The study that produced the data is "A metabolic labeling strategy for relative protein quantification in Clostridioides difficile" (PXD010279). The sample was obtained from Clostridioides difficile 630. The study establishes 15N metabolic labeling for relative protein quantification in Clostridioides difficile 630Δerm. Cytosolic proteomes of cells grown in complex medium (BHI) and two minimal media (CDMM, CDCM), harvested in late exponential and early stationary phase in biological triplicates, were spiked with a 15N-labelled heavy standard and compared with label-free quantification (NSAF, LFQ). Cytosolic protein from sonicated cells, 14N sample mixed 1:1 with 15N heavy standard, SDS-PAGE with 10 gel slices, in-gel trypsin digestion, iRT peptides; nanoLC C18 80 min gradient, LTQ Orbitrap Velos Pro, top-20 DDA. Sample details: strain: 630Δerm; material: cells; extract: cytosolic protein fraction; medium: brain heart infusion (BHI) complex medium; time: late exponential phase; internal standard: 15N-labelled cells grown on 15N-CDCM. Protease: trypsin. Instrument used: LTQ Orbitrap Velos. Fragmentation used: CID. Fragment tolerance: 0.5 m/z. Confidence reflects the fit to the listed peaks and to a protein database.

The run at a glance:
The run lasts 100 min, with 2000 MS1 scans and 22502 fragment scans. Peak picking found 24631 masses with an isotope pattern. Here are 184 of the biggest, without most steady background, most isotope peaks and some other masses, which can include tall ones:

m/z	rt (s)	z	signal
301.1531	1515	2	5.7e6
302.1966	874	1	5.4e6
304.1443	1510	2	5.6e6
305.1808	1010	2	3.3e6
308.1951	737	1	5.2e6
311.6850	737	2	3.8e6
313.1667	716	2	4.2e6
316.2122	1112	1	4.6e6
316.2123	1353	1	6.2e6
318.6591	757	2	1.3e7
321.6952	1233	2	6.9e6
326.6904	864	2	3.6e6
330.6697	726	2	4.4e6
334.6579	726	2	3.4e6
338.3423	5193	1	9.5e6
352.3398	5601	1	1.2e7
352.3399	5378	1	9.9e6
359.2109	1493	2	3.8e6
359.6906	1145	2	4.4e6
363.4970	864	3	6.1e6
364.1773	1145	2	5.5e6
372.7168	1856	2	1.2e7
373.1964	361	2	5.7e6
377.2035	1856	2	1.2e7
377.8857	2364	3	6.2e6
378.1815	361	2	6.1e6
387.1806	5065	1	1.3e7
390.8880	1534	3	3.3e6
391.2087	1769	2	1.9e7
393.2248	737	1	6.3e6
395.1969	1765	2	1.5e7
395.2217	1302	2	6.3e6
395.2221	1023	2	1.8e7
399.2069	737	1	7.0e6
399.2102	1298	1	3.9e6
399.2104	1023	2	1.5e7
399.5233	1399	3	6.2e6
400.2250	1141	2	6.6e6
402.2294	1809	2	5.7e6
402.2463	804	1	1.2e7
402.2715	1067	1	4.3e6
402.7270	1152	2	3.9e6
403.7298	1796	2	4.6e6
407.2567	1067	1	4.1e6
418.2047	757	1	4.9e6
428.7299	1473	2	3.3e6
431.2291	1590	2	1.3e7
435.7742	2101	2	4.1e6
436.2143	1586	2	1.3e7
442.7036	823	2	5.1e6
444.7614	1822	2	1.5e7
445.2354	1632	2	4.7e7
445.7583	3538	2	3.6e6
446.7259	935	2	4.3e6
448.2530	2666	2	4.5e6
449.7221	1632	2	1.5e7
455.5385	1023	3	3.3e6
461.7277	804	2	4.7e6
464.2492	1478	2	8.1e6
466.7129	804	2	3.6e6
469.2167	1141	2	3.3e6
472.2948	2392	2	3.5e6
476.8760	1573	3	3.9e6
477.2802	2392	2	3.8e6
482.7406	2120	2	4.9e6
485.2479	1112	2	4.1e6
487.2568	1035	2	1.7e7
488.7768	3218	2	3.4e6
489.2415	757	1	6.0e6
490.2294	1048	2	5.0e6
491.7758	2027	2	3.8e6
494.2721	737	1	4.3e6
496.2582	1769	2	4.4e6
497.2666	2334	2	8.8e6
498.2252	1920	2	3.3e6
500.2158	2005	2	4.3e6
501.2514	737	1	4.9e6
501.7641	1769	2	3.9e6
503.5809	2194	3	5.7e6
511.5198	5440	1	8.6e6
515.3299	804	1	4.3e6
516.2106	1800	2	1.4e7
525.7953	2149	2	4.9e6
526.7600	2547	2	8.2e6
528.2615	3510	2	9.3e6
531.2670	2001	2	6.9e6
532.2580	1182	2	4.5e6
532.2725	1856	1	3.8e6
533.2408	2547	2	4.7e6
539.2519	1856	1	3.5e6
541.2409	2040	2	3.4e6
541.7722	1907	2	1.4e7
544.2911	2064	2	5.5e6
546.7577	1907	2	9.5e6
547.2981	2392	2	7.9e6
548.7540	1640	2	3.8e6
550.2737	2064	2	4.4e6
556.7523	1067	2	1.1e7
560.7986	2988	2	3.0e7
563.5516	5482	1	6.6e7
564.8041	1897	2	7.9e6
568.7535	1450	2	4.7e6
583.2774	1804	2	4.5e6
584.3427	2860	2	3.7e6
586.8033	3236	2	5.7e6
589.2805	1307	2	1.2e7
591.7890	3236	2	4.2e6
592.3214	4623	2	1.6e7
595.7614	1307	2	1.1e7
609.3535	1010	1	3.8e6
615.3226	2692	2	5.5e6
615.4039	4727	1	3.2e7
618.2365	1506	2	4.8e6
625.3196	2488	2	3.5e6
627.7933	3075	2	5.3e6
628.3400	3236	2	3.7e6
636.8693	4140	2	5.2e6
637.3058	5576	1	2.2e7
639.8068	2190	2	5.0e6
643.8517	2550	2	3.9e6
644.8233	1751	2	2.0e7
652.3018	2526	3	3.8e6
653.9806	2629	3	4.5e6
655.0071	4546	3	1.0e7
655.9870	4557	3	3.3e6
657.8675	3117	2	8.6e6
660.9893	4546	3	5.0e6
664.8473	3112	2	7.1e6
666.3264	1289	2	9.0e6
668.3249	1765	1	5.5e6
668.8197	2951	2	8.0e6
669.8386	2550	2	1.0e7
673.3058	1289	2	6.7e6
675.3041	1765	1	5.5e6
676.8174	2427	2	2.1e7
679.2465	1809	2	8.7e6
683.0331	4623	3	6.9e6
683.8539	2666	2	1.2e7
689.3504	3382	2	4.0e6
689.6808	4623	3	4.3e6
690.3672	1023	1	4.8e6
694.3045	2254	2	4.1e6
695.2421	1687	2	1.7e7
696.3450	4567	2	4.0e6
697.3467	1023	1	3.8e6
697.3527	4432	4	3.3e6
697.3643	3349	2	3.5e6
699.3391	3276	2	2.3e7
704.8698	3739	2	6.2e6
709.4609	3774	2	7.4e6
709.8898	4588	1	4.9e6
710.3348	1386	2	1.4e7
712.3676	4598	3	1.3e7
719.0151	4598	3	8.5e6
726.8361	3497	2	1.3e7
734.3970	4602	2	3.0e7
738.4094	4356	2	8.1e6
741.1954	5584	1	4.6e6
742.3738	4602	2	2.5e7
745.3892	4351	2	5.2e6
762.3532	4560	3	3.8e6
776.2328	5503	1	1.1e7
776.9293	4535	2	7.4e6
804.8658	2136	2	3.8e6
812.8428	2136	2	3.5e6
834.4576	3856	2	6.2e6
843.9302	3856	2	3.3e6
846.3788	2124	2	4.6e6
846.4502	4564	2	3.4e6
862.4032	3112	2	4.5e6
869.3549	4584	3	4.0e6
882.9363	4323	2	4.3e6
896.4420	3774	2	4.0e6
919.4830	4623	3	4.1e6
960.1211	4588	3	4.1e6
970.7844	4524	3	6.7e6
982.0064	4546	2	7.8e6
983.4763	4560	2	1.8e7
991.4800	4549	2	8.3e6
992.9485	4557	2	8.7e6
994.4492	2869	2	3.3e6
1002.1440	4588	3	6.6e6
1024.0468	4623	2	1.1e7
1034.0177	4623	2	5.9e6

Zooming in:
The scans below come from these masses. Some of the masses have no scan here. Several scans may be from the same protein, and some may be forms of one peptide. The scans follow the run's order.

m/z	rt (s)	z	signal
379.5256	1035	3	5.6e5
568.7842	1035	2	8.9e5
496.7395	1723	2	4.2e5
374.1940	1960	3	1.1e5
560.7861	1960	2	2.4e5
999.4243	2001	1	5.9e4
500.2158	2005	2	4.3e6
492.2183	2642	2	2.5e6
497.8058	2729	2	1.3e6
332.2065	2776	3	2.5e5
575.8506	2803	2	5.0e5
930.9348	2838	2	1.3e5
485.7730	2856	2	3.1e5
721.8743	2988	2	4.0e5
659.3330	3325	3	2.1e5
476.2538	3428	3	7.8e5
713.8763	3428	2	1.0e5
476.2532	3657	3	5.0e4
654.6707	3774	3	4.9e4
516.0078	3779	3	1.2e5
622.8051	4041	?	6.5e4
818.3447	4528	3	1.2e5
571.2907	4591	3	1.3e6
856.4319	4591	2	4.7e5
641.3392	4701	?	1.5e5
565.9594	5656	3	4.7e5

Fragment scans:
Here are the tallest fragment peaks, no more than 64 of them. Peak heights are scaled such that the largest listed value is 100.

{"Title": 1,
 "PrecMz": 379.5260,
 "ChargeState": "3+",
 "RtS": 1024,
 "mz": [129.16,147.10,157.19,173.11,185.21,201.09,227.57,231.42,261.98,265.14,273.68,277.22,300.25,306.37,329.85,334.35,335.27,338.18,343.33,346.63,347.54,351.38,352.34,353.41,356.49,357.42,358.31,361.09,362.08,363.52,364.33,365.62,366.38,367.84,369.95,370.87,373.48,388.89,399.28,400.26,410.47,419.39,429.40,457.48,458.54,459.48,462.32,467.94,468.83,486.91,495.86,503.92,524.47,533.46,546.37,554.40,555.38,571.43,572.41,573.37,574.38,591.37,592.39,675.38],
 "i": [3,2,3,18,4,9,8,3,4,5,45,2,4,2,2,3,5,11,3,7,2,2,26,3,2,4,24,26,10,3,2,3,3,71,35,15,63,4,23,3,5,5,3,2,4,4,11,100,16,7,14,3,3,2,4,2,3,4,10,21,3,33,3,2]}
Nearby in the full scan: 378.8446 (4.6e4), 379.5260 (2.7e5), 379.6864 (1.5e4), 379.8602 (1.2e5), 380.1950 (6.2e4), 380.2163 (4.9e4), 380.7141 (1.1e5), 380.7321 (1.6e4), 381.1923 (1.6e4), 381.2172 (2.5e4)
Rank 1: KGNVM(+15.99)ETVDK (high, 99%)
Peak labels: 147.10 [y1]; 273.68 [b5²⁺]; 300.25 [b3]; 338.18 [b6²⁺]; 369.95 [y6²⁺]; 373.48 [precursor-H2O³⁺]; 399.28 [b4]; 400.26 [b4 M+1]; 462.32 [y4]; 495.86 [b9²⁺ or y9-H2O²⁺]; 546.37 [b5]; 573.37 [y5-H2O]; 574.38 [y5-H2O M+1]; 591.37 [y5]; 592.39 [y5 M+1]; 675.38 [b6]

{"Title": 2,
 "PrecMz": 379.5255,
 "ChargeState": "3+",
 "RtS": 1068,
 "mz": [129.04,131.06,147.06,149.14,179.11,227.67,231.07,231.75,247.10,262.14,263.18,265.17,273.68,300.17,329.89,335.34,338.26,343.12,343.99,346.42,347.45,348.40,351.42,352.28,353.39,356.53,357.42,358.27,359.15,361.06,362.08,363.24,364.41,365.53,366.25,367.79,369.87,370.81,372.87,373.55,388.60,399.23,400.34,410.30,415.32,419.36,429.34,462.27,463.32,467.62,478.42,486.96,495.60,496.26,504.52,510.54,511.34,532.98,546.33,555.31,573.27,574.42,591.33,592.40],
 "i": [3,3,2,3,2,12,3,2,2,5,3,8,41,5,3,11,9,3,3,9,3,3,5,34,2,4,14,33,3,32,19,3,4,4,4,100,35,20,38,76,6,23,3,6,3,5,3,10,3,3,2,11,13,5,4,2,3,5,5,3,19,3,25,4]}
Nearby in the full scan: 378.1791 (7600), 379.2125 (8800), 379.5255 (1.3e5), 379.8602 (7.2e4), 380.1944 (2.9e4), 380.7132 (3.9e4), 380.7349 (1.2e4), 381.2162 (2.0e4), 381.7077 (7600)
Same precursor as scan 1. Recurring here: scan 1's b4, b5, b5²⁺, b6²⁺, y1, y4, y5 and y6²⁺.
Rank 1: KGNVM(+15.99)ETVDK (high, 99%)
Peak labels: 147.06 [y1]; 262.14 [y2]; 273.68 [b5²⁺]; 300.17 [b3]; 338.26 [b6²⁺]; 369.87 [y6²⁺]; 373.55 [precursor-H2O³⁺]; 399.23 [b4]; 400.34 [b4 M+1]; 462.27 [y4]; 463.32 [y4 M+1]; 486.96 [b9-H2O²⁺]; 495.60 [b9²⁺ or y9-H2O²⁺]; 546.33 [b5]; 573.27 [y5-H2O]; 574.42 [y5-H2O M+1]; 591.33 [y5]; 592.40 [y5 M+1]

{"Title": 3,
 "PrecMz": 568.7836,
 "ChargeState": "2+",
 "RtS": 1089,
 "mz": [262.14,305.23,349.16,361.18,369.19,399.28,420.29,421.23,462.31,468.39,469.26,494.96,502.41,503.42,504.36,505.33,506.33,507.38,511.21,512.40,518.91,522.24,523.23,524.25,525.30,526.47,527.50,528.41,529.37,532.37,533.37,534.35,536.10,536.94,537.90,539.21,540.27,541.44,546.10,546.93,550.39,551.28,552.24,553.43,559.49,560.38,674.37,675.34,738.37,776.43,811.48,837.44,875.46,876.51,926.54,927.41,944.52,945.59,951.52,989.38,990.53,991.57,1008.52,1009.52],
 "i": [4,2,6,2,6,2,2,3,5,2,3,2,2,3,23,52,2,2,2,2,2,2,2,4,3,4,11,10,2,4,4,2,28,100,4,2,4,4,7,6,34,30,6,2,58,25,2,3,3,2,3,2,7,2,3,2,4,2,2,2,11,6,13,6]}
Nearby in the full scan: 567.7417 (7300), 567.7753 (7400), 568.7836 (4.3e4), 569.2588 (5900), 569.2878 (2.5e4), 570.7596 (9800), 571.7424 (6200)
Same neutral mass as scan 2, in a different charge state and at about the same time. The peaks in common include scan 2's b4, y2 and y4.
Rank 1: KGNVM(+15.99)ETVDK (high, 99%)
Peak labels: 262.14 [y2]; 399.28 [b4]; 462.31 [y4]; 559.49 [precursor-H2O²⁺]; 675.34 [b6]; 738.37 [y6]; 776.43 [b7]; 875.46 [b8]; 876.51 [b8 M+1]; 951.52 [y8]; 990.53 [b9]; 1008.52 [y9]; 1009.52 [y9 M+1]

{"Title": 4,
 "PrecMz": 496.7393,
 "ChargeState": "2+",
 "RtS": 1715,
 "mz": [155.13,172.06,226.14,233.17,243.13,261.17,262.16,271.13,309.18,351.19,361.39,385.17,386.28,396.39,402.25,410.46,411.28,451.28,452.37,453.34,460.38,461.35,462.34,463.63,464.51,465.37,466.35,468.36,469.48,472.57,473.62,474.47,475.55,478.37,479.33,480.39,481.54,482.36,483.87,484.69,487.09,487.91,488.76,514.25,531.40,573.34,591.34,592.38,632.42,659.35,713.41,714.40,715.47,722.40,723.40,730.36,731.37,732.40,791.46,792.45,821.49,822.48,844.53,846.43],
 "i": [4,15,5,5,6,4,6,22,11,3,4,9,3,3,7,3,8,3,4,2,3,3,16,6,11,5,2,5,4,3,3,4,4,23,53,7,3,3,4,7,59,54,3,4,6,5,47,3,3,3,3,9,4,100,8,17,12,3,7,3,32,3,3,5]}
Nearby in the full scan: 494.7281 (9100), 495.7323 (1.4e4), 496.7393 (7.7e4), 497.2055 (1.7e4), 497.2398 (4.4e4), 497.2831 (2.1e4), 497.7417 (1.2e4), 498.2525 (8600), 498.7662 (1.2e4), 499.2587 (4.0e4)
Against scan 3, the neutral mass is about 144.09 Da lighter. Shared peaks include that scan's y2 and y4. Moved by the same mass: that scan's b6 to 531.40 (b5 here), b7 to 632.42 (b6 here), b9 to 846.43 (b8 here).
Rank 1: GNVMETVDK (high, 99%)
Peak labels: 155.13 [b2-NH3]; 172.06 [b2]; 243.13 [a3]; 262.16 [y2]; 271.13 [b3]; 361.39 [y3]; 385.17 [b4-NH3]; 386.28 [b4-NH3 M+1]; 402.25 [b4]; 462.34 [y4]; 514.25 [b5-NH3]; 531.40 [b5]; 573.34 [y5-H2O]; 591.34 [y5]; 592.38 [y5 M+1]; 632.42 [b6]; 713.41 [b7-H2O]; 714.40 [b7-NH3]; 715.47 [b7-NH3 M+1]; 722.40 [y6]; 723.40 [y6 M+1]; 821.49 [y7]; 822.48 [y7 M+1]; 846.43 [b8]

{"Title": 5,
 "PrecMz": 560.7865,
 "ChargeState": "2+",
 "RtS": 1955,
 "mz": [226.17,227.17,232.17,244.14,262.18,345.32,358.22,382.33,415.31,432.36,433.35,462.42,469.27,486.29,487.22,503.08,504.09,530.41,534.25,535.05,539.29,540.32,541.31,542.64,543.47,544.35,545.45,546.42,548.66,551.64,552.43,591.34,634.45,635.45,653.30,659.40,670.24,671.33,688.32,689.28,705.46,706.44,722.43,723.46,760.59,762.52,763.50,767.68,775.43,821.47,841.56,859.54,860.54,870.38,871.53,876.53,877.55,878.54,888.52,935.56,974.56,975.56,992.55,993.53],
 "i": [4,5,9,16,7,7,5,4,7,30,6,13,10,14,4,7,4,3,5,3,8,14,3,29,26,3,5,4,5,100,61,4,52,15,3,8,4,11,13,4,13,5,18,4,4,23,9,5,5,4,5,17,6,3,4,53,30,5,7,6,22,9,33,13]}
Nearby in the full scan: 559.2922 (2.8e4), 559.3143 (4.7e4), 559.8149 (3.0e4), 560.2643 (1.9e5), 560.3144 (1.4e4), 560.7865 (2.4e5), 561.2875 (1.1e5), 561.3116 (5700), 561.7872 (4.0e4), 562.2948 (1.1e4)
Compared with scan 3, this peptide measures about 15.99 Da lighter. Shared peaks include that scan's y2 and y4. Moved by the same mass: that scan's b6 to 659.40, b7 to 760.59, b8 to 859.54, b9 to 974.56, y6 to 722.43.
Rank 1: KGNVMETVDK (high, 99%)
Peak labels: 244.14 [y2-H2O]; 262.18 [y2]; 382.33 [b4-NH3]; 462.42 [y4]; 530.41 [b5]; 551.64 [precursor-H2O²⁺]; 591.34 [y5]; 659.40 [b6]; 705.46 [y6-NH3]; 706.44 [y6-NH3 M+1]; 722.43 [y6]; 723.46 [y6 M+1]; 760.59 [b7]; 821.47 [y7]; 841.56 [b8-H2O]; 859.54 [b8]; 860.54 [b8 M+1]; 935.56 [y8]; 974.56 [b9]; 992.55 [y9]; 993.53 [y9 M+1]

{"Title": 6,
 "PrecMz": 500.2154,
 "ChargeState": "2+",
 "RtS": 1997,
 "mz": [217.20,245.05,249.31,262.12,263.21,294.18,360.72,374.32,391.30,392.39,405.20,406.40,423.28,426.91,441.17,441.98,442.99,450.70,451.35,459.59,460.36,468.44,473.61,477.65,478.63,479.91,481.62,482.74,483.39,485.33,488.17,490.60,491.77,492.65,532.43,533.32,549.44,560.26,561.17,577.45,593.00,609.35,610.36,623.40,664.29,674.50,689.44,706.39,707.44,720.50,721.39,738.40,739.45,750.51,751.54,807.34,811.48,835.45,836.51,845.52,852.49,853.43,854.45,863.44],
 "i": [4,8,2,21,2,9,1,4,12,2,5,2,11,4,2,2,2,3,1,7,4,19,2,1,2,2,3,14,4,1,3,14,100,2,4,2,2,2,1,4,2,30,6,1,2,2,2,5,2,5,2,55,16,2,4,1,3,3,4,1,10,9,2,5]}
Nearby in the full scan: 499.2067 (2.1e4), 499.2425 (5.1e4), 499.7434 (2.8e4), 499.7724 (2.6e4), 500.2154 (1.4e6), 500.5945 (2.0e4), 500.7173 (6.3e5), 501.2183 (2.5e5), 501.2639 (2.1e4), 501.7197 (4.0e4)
Rank 1: FNEWEM(+15.99)K (high, 99%)
Peak labels: 262.12 [b2]; 294.18 [y2]; 374.32 [b3-NH3]; 391.30 [b3]; 392.39 [b3 M+1]; 405.20 [y3-H2O]; 406.40 [y3-H2O M+1]; 423.28 [y3]; 426.91 [y6²⁺]; 577.45 [b4]; 609.35 [y4]; 610.36 [y4 M+1]; 706.39 [b5]; 707.44 [b5 M+1]; 738.40 [y5]; 739.45 [y5 M+1]; 836.51 [b6-NH3]; 852.49 [y6]; 853.43 [b6]; 854.45 [b6 M+1]

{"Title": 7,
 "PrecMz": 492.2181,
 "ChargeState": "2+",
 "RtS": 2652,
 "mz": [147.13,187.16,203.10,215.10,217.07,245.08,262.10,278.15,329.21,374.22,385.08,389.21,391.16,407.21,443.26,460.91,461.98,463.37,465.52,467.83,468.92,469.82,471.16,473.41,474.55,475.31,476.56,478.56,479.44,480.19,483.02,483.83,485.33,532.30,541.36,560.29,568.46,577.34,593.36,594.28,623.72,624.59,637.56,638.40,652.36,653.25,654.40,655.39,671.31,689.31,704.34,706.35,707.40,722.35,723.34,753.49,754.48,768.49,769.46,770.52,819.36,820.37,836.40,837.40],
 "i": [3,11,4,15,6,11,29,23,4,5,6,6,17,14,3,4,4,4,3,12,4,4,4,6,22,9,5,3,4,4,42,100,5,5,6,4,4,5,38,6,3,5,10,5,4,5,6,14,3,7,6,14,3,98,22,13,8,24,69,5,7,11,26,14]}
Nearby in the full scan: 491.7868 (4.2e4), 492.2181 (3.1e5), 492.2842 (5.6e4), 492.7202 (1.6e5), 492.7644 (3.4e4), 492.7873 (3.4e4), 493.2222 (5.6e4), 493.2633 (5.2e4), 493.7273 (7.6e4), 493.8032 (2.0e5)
Against scan 6, the neutral mass is about 15.99 Da lighter. The peaks in common include that scan's b2, b3, b4 and b5. Shifted by that mass: that scan's y2 to 278.15, y3 to 407.21, y4 to 593.36, y5 to 722.35, y6 to 836.40.
Rank 1: FNEWEMK (high, 99%)
Peak labels: 147.13 [y1]; 245.08 [b2-NH3]; 262.10 [b2]; 278.15 [y2]; 374.22 [b3-NH3]; 389.21 [y3-H2O]; 391.16 [b3]; 407.21 [y3]; 483.02 [precursor-H2O²⁺]; 560.29 [b4-NH3]; 577.34 [b4]; 593.36 [y4]; 594.28 [y4 M+1]; 689.31 [b5-NH3]; 704.34 [y5-H2O]; 706.35 [b5]; 707.40 [b5 M+1]; 722.35 [y5]; 723.34 [y5 M+1]; 820.37 [b6-NH3]; 836.40 [y6]

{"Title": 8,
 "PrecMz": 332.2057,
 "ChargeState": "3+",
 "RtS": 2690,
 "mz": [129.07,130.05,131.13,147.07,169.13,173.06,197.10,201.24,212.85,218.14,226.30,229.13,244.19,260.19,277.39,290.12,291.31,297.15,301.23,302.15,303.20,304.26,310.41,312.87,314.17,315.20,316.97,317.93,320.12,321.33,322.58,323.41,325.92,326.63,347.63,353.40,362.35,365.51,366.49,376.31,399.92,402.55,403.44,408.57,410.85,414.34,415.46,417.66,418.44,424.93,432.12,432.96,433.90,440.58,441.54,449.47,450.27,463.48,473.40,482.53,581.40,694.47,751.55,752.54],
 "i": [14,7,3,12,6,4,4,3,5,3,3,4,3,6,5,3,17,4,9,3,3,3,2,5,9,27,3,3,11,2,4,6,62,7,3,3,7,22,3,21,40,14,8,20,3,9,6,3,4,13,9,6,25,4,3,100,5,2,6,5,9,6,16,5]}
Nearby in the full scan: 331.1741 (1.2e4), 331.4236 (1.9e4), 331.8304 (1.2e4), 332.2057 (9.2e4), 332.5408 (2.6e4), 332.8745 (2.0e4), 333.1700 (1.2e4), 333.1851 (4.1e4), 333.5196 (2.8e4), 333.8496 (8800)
Rank 1: PVRVEIGPK (high, 99%)
Peak labels: 129.07 [y1-H2O]; 147.07 [y1]; 197.10 [b2]; 244.19 [y2]; 291.31 [b5²⁺]; 301.23 [y3]; 325.92 [precursor-H2O³⁺]; 353.40 [b3]; 376.31 [b7²⁺]; 399.92 [y7²⁺]; 414.34 [y4]; 424.93 [b8²⁺]; 449.47 [y8²⁺]; 581.40 [b5]; 694.47 [b6]; 751.55 [b7]; 752.54 [b7 M+1]

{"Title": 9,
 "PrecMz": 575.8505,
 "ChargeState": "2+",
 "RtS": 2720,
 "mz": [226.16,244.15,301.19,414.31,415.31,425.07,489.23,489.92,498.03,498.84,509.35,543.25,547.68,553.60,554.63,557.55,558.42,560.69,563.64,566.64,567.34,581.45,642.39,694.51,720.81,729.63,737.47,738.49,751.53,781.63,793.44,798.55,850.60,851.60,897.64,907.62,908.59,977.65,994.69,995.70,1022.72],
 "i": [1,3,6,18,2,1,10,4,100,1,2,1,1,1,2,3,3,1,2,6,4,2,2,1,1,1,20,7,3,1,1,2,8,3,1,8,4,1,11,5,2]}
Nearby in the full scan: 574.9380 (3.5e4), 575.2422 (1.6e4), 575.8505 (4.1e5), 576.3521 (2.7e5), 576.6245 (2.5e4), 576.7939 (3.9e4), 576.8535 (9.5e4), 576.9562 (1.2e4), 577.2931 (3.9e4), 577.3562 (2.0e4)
Relative to scan 8, this peptide measures about 156.09 Da heavier. Recurring here: scan 8's y2, y3 and y4. Moved by the same mass: that scan's b3 to 509.35 (b5 here), b5 to 737.47 (b7 here), b6 to 850.60 (b8 here), b7 to 907.62 (b9 here).
Rank 1: GVPVRVEIGPK (high, 99%)
Peak labels: 244.15 [y2]; 301.19 [y3]; 414.31 [y4]; 415.31 [y4 M+1]; 489.23 [y9-H2O²⁺ or y9-NH3²⁺]; 498.03 [y9²⁺]; 509.35 [b5]; 642.39 [y6]; 737.47 [b7]; 738.49 [b7 M+1]; 850.60 [b8]; 851.60 [b8 M+1]; 907.62 [b9]; 908.59 [b9 M+1]; 994.69 [y9]; 995.70 [y9 M+1]

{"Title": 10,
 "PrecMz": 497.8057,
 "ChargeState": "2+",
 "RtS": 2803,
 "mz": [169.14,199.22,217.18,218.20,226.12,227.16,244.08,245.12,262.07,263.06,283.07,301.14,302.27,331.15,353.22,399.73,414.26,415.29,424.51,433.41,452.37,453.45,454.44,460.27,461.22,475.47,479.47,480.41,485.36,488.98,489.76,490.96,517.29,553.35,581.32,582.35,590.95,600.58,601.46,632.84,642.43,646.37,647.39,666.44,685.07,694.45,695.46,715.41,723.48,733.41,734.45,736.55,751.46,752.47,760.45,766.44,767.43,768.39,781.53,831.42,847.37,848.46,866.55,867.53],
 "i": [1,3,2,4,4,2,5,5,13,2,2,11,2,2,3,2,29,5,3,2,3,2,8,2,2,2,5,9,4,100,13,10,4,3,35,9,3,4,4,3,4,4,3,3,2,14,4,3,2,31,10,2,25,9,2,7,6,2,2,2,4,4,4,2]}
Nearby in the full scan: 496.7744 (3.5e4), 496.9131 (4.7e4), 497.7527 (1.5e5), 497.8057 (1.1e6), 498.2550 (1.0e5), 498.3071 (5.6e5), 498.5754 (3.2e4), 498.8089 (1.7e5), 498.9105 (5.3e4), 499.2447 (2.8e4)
Same neutral mass as scan 8, in a different charge state, but 2 min later. The peaks in common include that scan's b3, b5, b6, b7, y2, y3 and y4.
Rank 1: PVRVEIGPK (high, 99%)
Peak labels: 169.14 [a2]; 226.12 [y2-H2O]; 244.08 [y2]; 301.14 [y3]; 353.22 [b3]; 414.26 [y4]; 415.29 [y4 M+1]; 452.37 [b4]; 488.98 [precursor-H2O²⁺]; 553.35 [a5]; 581.32 [b5]; 582.35 [b5 M+1]; 642.43 [y6]; 666.44 [a6]; 694.45 [b6]; 695.46 [b6 M+1]; 733.41 [b7-H2O]; 751.46 [b7]; 752.47 [b7 M+1]; 831.42 [b8-NH3]; 848.46 [b8]

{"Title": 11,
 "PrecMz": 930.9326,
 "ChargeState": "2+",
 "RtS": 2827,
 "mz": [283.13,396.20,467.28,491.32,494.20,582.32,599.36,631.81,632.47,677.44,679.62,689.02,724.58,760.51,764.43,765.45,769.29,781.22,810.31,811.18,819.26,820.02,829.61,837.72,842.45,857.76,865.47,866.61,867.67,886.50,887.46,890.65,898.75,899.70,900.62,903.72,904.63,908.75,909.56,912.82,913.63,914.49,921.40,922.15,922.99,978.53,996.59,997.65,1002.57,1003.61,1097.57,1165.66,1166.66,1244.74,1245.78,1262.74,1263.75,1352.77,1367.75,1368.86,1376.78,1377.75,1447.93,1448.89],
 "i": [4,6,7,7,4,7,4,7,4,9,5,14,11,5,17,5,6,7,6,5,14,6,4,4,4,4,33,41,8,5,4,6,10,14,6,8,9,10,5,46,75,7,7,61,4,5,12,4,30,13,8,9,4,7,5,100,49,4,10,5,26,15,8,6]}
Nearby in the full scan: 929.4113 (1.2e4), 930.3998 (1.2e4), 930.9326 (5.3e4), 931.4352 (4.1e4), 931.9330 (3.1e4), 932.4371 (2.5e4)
Rank 1: EGNLANPYHTSWGASTR (high, 99%)
Peak labels: 283.13 [b3-H2O]; 396.20 [b4-H2O]; 467.28 [b5-H2O]; 491.32 [y5]; 582.32 [b6-NH3]; 599.36 [b6]; 631.81 [y11²⁺]; 677.44 [y6]; 689.02 [y12²⁺]; 724.58 [y13²⁺]; 764.43 [y7]; 765.45 [y7 M+1]; 781.22 [y14²⁺]; 842.45 [b8-NH3]; 865.47 [y8]; 866.61 [y16²⁺]; 922.15 [precursor-H2O²⁺]; 978.53 [b9-H2O]; 996.59 [b9]; 997.65 [b9 M+1]; 1002.57 [y9]; 1003.61 [y9 M+1]; 1097.57 [b10]; 1165.66 [y10]; 1244.74 [y11-H2O]; 1245.78 [y11-H2O M+1]; 1262.74 [y11]; 1263.75 [y11 M+1]; 1352.77 [b12-H2O]; 1376.78 [y12]; 1377.75 [y12 M+1]

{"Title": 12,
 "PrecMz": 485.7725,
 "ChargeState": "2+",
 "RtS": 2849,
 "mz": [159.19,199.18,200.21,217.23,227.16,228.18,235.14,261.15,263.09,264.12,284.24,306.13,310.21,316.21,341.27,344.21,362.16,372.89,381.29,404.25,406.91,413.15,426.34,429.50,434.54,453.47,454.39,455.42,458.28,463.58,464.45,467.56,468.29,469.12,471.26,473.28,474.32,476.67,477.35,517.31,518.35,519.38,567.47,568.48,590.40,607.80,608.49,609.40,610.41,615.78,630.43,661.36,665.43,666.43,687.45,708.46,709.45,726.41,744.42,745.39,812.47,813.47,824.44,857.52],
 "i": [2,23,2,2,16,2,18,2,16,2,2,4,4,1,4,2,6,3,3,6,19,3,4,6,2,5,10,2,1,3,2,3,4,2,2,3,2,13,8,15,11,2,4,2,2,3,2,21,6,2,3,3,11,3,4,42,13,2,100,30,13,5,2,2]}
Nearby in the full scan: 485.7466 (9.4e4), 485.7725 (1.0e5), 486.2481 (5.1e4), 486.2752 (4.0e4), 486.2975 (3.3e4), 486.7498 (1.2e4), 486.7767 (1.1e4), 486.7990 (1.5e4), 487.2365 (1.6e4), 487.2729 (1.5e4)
Rank 1: LIGGLIM(+15.99)TH (high, 99%)
Peak labels: 199.18 [a2]; 227.16 [b2]; 341.27 [b4]; 344.21 [y6²⁺]; 372.89 [y7²⁺]; 404.25 [y3]; 426.34 [a5]; 429.50 [y8²⁺]; 454.39 [b5]; 455.42 [b5 M+1]; 476.67 [precursor-H2O²⁺]; 517.31 [y4]; 567.47 [b6]; 568.48 [b6 M+1]; 630.43 [y5]; 687.45 [y6]; 744.42 [y7]; 745.39 [y7 M+1]

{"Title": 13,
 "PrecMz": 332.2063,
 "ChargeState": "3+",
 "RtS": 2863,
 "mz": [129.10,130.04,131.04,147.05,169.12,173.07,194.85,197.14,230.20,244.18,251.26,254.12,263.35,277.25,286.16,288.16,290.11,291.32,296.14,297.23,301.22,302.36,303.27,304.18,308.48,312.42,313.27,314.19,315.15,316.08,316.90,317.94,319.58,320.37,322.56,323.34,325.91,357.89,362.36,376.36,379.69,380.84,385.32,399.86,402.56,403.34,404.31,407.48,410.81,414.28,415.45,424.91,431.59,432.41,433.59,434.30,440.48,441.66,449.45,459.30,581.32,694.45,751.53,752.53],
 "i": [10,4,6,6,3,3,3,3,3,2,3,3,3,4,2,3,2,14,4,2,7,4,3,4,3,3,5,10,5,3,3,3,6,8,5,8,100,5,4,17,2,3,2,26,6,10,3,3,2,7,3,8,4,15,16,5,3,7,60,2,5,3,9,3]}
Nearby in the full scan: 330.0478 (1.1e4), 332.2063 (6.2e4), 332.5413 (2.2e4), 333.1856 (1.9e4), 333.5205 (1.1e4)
The same neutral mass as scan 10, at another charge. The peaks in common include scan 10's b5, b6, b7, y2, y3 and y4.
Rank 1: PVRVEIGPK (high, 99%)
Peak labels: 129.10 [y1-H2O]; 147.05 [y1]; 169.12 [a2]; 197.14 [b2]; 244.18 [y2]; 291.32 [b5²⁺]; 301.22 [y3]; 325.91 [precursor-H2O³⁺]; 376.36 [b7²⁺]; 399.86 [y7²⁺]; 414.28 [y4]; 449.45 [y8²⁺]; 581.32 [b5]; 694.45 [b6]; 751.53 [b7]; 752.53 [b7 M+1]

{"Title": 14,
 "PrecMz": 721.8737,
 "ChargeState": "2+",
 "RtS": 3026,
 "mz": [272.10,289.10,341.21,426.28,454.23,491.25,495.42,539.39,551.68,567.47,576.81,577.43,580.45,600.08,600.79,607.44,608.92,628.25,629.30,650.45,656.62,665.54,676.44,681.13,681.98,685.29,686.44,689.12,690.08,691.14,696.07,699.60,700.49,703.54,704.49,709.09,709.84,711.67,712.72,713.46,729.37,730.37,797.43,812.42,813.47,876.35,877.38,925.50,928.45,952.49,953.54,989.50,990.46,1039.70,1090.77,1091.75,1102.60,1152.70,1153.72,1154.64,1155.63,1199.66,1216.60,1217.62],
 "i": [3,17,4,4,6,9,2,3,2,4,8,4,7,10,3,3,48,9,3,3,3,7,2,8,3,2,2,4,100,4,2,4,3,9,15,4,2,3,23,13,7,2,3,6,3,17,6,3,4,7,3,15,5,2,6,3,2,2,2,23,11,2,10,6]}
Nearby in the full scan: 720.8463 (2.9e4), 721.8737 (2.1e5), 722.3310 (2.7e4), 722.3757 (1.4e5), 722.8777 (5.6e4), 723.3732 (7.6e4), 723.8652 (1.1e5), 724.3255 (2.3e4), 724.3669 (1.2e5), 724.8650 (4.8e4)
Against scan 12, this peptide measures about 472.20 Da heavier. The peaks in common include scan 12's b4, b5 and b6. Shifted by that mass, divided by the ion's charge: scan 12's y3 to 876.35 (y7 here), y4 to 989.50 (y8 here), y5 to 1102.60 (y9 here), y7 to 1216.60 (y11 here), y7²⁺ to 608.92 (y11²⁺ here).
Rank 1: LIGGLIM(+15.99)THSDNR (high, 99%)
Peak labels: 272.10 [y2-NH3]; 289.10 [y2]; 341.21 [b4]; 426.28 [a5]; 454.23 [b5]; 491.25 [y4]; 539.39 [a6]; 567.47 [b6]; 608.92 [y11²⁺]; 628.25 [y5]; 629.30 [y5 M+1]; 686.44 [a7]; 712.72 [precursor-H2O²⁺]; 729.37 [y6]; 730.37 [y6 M+1]; 797.43 [b8-H2O]; 876.35 [y7]; 877.38 [y7 M+1]; 952.49 [b9]; 953.54 [b9 M+1]; 989.50 [y8]; 990.46 [y8 M+1]; 1039.70 [b10]; 1102.60 [y9]; 1154.64 [b11]; 1155.63 [b11 M+1]; 1216.60 [y11]; 1217.62 [y11 M+1]

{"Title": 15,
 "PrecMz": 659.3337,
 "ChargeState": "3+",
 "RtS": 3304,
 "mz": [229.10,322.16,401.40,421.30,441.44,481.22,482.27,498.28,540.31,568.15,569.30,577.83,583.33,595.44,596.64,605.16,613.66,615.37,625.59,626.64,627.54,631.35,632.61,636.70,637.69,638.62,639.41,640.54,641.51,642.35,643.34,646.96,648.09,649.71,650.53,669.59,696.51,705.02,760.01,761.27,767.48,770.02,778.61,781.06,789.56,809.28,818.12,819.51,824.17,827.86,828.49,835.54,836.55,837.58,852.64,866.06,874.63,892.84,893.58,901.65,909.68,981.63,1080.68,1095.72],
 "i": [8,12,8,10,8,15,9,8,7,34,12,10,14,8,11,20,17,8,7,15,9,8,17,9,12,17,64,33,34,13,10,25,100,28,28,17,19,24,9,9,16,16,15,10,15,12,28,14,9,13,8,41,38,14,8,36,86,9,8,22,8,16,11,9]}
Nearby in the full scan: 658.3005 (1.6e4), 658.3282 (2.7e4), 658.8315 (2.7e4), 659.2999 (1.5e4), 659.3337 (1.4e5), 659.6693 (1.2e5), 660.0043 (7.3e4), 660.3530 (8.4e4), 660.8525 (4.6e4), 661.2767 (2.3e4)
Rank 1: VEIGPKDIENNQAM(+15.99)VFR (high, 99%)
Peak labels: 229.10 [b2]; 322.16 [y2]; 421.30 [y3]; 441.44 [y7²⁺]; 498.28 [y8²⁺]; 568.15 [y4]; 569.30 [y4 M+1]; 626.64 [y16³⁺]; 639.41 [y5]; 640.54 [y5 M+1]; 669.59 [b12²⁺]; 705.02 [b13²⁺]; 767.48 [y6]; 778.61 [b14²⁺]; 789.56 [y13²⁺]; 818.12 [y14²⁺]; 827.86 [b15²⁺]; 852.64 [b8]; 874.63 [y15²⁺]; 901.65 [b16²⁺]; 981.63 [b9]; 1095.72 [b10]

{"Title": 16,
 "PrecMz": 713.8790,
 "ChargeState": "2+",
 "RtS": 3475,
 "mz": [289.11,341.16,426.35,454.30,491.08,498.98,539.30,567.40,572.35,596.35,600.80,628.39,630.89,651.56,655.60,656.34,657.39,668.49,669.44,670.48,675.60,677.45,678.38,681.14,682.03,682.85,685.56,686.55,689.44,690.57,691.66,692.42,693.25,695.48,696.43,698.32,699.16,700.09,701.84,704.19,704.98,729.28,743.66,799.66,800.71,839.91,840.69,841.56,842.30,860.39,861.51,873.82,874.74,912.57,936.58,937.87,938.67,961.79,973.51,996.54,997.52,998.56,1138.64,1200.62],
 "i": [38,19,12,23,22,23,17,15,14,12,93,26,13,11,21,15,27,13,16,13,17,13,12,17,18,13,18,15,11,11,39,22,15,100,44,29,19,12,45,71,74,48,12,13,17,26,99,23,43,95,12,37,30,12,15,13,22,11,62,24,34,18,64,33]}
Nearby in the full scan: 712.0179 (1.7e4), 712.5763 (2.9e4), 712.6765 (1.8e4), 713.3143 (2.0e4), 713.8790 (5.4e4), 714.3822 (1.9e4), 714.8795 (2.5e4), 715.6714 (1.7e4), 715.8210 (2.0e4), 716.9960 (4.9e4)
Relative to scan 14, this peptide measures about 15.99 Da lighter. The peaks in common include that scan's b4, b5, b6, y2, y5 and y6. Shifted by that mass: scan 14's b9 to 936.58, b11 to 1138.64, y7 to 860.39, y8 to 973.51, y11 to 1200.62.
Rank 1: LIGGLIMTHSDNR (high, 99%)
Peak labels: 289.11 [y2]; 341.16 [b4]; 426.35 [a5]; 454.30 [b5]; 567.40 [b6]; 572.35 [y10²⁺]; 600.80 [y11²⁺]; 628.39 [y5]; 657.39 [y12²⁺]; 698.32 [b7]; 704.98 [precursor-H2O²⁺]; 729.28 [y6]; 860.39 [y7]; 861.51 [y7 M+1]; 936.58 [b9]; 973.51 [y8]; 1138.64 [b11]; 1200.62 [y11]

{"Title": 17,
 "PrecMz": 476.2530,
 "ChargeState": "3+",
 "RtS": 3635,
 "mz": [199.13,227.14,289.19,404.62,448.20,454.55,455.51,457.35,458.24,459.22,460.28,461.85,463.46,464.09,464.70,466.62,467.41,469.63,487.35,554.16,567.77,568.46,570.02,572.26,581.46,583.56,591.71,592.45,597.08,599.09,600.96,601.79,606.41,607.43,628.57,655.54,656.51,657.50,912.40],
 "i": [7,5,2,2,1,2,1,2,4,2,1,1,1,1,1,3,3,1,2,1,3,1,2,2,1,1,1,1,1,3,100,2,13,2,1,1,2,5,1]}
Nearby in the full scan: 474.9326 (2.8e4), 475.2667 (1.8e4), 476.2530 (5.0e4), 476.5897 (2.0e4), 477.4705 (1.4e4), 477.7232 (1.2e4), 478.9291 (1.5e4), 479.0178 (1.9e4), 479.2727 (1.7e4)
Same neutral mass as scan 16, in a different charge state, but 3 min later. The peaks in common include that scan's b5, b6, y11²⁺ and y12²⁺.
Rank 1: LIGGLIMTHSDNR (high, 99%)
Peak labels: 227.14 [b2]; 454.55 [b5]; 567.77 [b6]; 600.96 [y11²⁺]; 657.50 [y12²⁺]

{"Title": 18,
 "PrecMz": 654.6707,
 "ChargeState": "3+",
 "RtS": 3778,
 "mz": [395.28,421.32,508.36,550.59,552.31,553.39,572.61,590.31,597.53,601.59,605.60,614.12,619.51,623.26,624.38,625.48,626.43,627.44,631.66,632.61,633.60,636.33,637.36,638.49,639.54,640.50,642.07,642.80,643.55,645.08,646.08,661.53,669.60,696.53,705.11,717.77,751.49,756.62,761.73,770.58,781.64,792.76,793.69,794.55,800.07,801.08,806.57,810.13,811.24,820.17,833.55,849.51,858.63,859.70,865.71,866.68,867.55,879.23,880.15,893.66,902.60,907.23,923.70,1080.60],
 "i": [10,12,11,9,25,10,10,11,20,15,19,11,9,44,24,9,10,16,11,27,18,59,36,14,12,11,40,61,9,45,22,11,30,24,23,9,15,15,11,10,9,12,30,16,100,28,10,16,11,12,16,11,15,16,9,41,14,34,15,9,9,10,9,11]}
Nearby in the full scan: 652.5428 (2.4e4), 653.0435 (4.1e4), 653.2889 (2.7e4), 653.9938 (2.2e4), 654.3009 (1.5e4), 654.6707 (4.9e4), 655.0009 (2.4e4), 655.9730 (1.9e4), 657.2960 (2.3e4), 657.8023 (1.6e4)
Rank 1: VEIGPKDIENNQAMVFR with an M+2 precursor (high, 98%)
Peak labels: 421.32 [y3]; 552.31 [y4]; 553.39 [y4 M+1]; 605.60 [b11²⁺]; 623.26 [y5]; 669.60 [b12²⁺]; 705.11 [b13²⁺]; 751.49 [y6]; 770.58 [b14²⁺]; 781.64 [y13²⁺]; 810.13 [y14²⁺]; 820.17 [b15²⁺]; 866.68 [y15²⁺]; 893.66 [b16²⁺]

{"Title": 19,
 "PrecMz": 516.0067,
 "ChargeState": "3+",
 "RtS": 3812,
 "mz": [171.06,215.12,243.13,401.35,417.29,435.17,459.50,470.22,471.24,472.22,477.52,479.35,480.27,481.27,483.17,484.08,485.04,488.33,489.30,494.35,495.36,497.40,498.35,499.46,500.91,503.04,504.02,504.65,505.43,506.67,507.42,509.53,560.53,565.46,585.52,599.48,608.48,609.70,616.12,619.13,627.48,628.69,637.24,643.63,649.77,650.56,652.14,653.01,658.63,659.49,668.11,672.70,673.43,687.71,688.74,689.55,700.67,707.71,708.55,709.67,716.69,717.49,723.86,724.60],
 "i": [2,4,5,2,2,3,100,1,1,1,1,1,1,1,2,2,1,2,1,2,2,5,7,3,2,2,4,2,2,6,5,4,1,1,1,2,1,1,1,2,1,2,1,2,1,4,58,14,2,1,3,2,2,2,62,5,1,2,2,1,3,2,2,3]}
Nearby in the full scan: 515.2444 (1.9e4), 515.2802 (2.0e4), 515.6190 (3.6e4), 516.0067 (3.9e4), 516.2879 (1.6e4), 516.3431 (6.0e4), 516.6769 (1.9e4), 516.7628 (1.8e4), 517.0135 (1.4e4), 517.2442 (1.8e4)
Rank 1: VAPIQVVIVPIAAKK (fairly high, 95%)
Peak labels: 171.06 [b2]; 417.29 [y4]; 459.50 [y13³⁺]; 688.74 [y13²⁺]

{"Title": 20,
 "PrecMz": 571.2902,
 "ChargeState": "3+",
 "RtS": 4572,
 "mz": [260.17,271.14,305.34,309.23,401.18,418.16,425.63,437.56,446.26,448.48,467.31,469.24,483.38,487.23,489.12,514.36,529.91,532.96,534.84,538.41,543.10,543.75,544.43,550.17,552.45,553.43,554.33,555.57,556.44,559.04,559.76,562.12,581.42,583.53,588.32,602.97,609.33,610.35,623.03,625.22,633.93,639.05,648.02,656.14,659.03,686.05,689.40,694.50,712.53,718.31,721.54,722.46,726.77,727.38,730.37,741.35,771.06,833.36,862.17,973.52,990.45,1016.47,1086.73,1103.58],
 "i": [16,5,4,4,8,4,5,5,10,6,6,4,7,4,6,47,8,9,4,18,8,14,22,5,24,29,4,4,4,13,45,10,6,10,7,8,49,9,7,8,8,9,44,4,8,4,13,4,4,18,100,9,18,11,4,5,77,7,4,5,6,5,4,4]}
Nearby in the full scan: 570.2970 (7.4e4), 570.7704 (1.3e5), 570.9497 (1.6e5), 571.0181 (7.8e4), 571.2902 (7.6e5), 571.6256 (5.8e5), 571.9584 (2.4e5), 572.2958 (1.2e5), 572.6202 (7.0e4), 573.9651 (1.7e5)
Rank 1: GNVM(+15.99)ETVDKIYADLK (high, 99%)
Peak labels: 260.17 [y2]; 271.14 [b3]; 401.18 [b4-NH3]; 418.16 [b4]; 446.26 [y4]; 483.38 [y8²⁺]; 514.36 [y13³⁺]; 532.96 [y9²⁺]; 543.75 [b10-NH3²⁺ or b10-H2O²⁺]; 552.45 [b10²⁺ or y14³⁺]; 583.53 [y10²⁺]; 609.33 [y5]; 610.35 [y5 M+1]; 633.93 [b11²⁺]; 639.05 [y11-H2O²⁺]; 648.02 [y11²⁺]; 718.31 [b13-NH3²⁺ or b13-H2O²⁺]; 721.54 [y12²⁺]; 726.77 [b13²⁺]; 771.06 [y13²⁺]; 990.45 [b9]; 1103.58 [b10]

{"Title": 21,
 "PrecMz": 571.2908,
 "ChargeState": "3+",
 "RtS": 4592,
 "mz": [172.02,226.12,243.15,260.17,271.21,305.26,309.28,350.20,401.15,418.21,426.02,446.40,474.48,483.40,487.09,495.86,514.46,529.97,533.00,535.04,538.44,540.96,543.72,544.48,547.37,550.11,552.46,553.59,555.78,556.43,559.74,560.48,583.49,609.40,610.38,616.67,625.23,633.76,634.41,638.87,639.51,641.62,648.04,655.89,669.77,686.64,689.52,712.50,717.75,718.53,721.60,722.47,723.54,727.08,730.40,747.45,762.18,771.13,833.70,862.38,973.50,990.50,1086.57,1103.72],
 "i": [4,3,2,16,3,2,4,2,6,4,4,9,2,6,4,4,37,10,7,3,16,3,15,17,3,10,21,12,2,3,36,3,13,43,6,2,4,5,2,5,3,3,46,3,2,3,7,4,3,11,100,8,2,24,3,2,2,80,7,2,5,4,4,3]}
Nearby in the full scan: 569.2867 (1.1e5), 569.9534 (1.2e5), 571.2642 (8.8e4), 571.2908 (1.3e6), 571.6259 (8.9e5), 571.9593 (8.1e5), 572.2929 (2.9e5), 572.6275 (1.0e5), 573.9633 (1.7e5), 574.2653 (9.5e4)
Same precursor as scan 20 and at about the same time. Recurring here: that scan's y5, y8²⁺, y9²⁺, y10²⁺, y11²⁺, y12²⁺, y13²⁺ and y13³⁺.
Rank 1: GNVM(+15.99)ETVDKIYADLK (high, 99%)
Peak labels: 172.02 [b2]; 260.17 [y2]; 271.21 [b3]; 401.15 [b4-NH3]; 418.21 [b4]; 426.02 [y7²⁺]; 446.40 [y4]; 483.40 [y8²⁺]; 495.86 [b9²⁺]; 514.46 [y13³⁺]; 533.00 [y9²⁺]; 543.72 [b10-H2O²⁺ or b10-NH3²⁺]; 547.37 [b5]; 552.46 [b10²⁺ or y14³⁺]; 583.49 [y10²⁺]; 609.40 [y5]; 610.38 [y5 M+1]; 633.76 [b11²⁺]; 648.04 [y11²⁺]; 721.60 [y12²⁺]; 727.08 [b13²⁺]; 747.45 [b7]; 771.13 [y13²⁺]; 862.38 [b8]; 990.50 [b9]; 1103.72 [b10]

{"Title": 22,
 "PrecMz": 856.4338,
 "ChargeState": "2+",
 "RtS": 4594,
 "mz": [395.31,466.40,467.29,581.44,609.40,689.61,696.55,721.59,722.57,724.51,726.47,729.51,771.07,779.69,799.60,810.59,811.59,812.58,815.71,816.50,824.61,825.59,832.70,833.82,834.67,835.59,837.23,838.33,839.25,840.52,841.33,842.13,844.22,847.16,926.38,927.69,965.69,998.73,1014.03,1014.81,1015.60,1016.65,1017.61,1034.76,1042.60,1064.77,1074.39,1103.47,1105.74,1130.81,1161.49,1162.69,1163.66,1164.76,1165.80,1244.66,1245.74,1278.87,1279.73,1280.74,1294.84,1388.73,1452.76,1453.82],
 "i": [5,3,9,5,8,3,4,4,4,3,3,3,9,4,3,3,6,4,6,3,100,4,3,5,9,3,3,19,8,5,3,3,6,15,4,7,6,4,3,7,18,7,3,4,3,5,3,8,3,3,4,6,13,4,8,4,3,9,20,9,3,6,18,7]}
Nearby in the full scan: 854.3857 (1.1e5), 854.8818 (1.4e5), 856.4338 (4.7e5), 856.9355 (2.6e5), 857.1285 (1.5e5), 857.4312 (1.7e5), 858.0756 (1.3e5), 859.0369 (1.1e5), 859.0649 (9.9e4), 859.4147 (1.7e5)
The same neutral mass as scan 21, in a different charge state and at about the same time. Recurring here: that scan's b10, y5, y12²⁺ and y13²⁺.
Rank 1: GNVM(+15.99)ETVDKIYADLK (high, 99%)
Peak labels: 609.40 [y5]; 721.59 [y12²⁺]; 722.57 [y6]; 729.51 [b7-H2O]; 771.07 [y13²⁺]; 832.70 [y7-H2O]; 847.16 [precursor-H2O²⁺]; 965.69 [y8]; 1064.77 [y9]; 1103.47 [b10]; 1165.80 [y10]; 1294.84 [y11]; 1452.76 [b13]; 1453.82 [b13 M+1]

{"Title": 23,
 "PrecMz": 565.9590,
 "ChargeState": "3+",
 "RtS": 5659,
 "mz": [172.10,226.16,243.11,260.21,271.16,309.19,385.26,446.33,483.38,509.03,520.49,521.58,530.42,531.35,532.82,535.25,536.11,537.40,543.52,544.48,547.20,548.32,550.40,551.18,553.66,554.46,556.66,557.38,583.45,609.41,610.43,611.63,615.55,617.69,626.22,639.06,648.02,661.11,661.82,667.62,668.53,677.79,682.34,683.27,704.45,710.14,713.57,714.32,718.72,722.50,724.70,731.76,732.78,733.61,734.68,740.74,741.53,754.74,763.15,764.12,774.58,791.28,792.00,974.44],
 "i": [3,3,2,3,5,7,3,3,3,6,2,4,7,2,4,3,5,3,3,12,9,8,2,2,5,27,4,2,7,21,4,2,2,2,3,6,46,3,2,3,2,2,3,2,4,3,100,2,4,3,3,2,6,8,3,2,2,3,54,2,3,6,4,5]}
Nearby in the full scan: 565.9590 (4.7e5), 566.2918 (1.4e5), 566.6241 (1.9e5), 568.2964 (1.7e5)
Compared with scan 20, the neutral mass is about 15.99 Da lighter. The peaks in common include that scan's b3, y2, y4, y5, y8²⁺, y9²⁺, y10²⁺ and y11²⁺. Moved by the same mass, divided by the ion's charge: scan 20's b9 to 974.44, y12²⁺ to 713.57, y13²⁺ to 763.15.
Rank 1: GNVMETVDKIYADLK (high, 99%)
Peak labels: 172.10 [b2]; 260.21 [y2]; 271.16 [b3]; 446.33 [y4]; 483.38 [y8²⁺]; 532.82 [y9²⁺]; 544.48 [b10²⁺]; 547.20 [y14³⁺]; 583.45 [y10²⁺]; 609.41 [y5]; 610.43 [y5 M+1]; 648.02 [y11²⁺]; 713.57 [y12²⁺]; 722.50 [y6]; 763.15 [y13²⁺]; 974.44 [b9]

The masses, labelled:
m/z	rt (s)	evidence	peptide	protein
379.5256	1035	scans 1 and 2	KGNVM(+15.99)ETVDK	proS2
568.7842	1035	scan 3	KGNVM(+15.99)ETVDK	proS2
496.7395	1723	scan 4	GNVMETVDK	proS2
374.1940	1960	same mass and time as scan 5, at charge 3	KGNVMETVDK	proS2
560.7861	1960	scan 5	KGNVMETVDK	proS2
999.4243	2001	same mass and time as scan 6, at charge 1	FNEWEM(+15.99)K	proS2
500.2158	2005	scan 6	FNEWEM(+15.99)K	proS2
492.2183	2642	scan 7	FNEWEMK	proS2
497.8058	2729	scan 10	PVRVEIGPK	proS2
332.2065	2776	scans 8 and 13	PVRVEIGPK	proS2
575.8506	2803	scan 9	GVPVRVEIGPK	proS2
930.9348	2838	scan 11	EGNLANPYHTSWGASTR	proS2
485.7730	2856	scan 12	LIGGLIM(+15.99)TH	proS2
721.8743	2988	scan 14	LIGGLIM(+15.99)THSDNR	proS2
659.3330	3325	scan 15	VEIGPKDIENNQAM(+15.99)VFR	proS2
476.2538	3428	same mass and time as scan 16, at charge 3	LIGGLIMTHSDNR	proS2
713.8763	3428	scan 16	LIGGLIMTHSDNR	proS2
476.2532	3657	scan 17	LIGGLIMTHSDNR	proS2
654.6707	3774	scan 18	VEIGPKDIENNQAMVFR with an M+2 precursor	proS2
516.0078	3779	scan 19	VAPIQVVIVPIAAKK	proS2
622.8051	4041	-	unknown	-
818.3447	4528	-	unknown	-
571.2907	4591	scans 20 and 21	GNVM(+15.99)ETVDKIYADLK	proS2
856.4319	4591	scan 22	GNVM(+15.99)ETVDKIYADLK	proS2
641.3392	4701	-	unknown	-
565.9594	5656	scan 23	GNVMETVDKIYADLK	proS2

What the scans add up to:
- Scans 1, 2, 3, 4, 5, 6, 7, 8, 9, 10, 11, 12, 13, 14, 15, 16, 17, 18, 19, 20, 21, 22 and 23: 11 peptides of Proline--tRNA ligase 2 (proS2, Q18CD7). These scans cover residues 253-282, 290-319 and 339-367 of its 481 residues.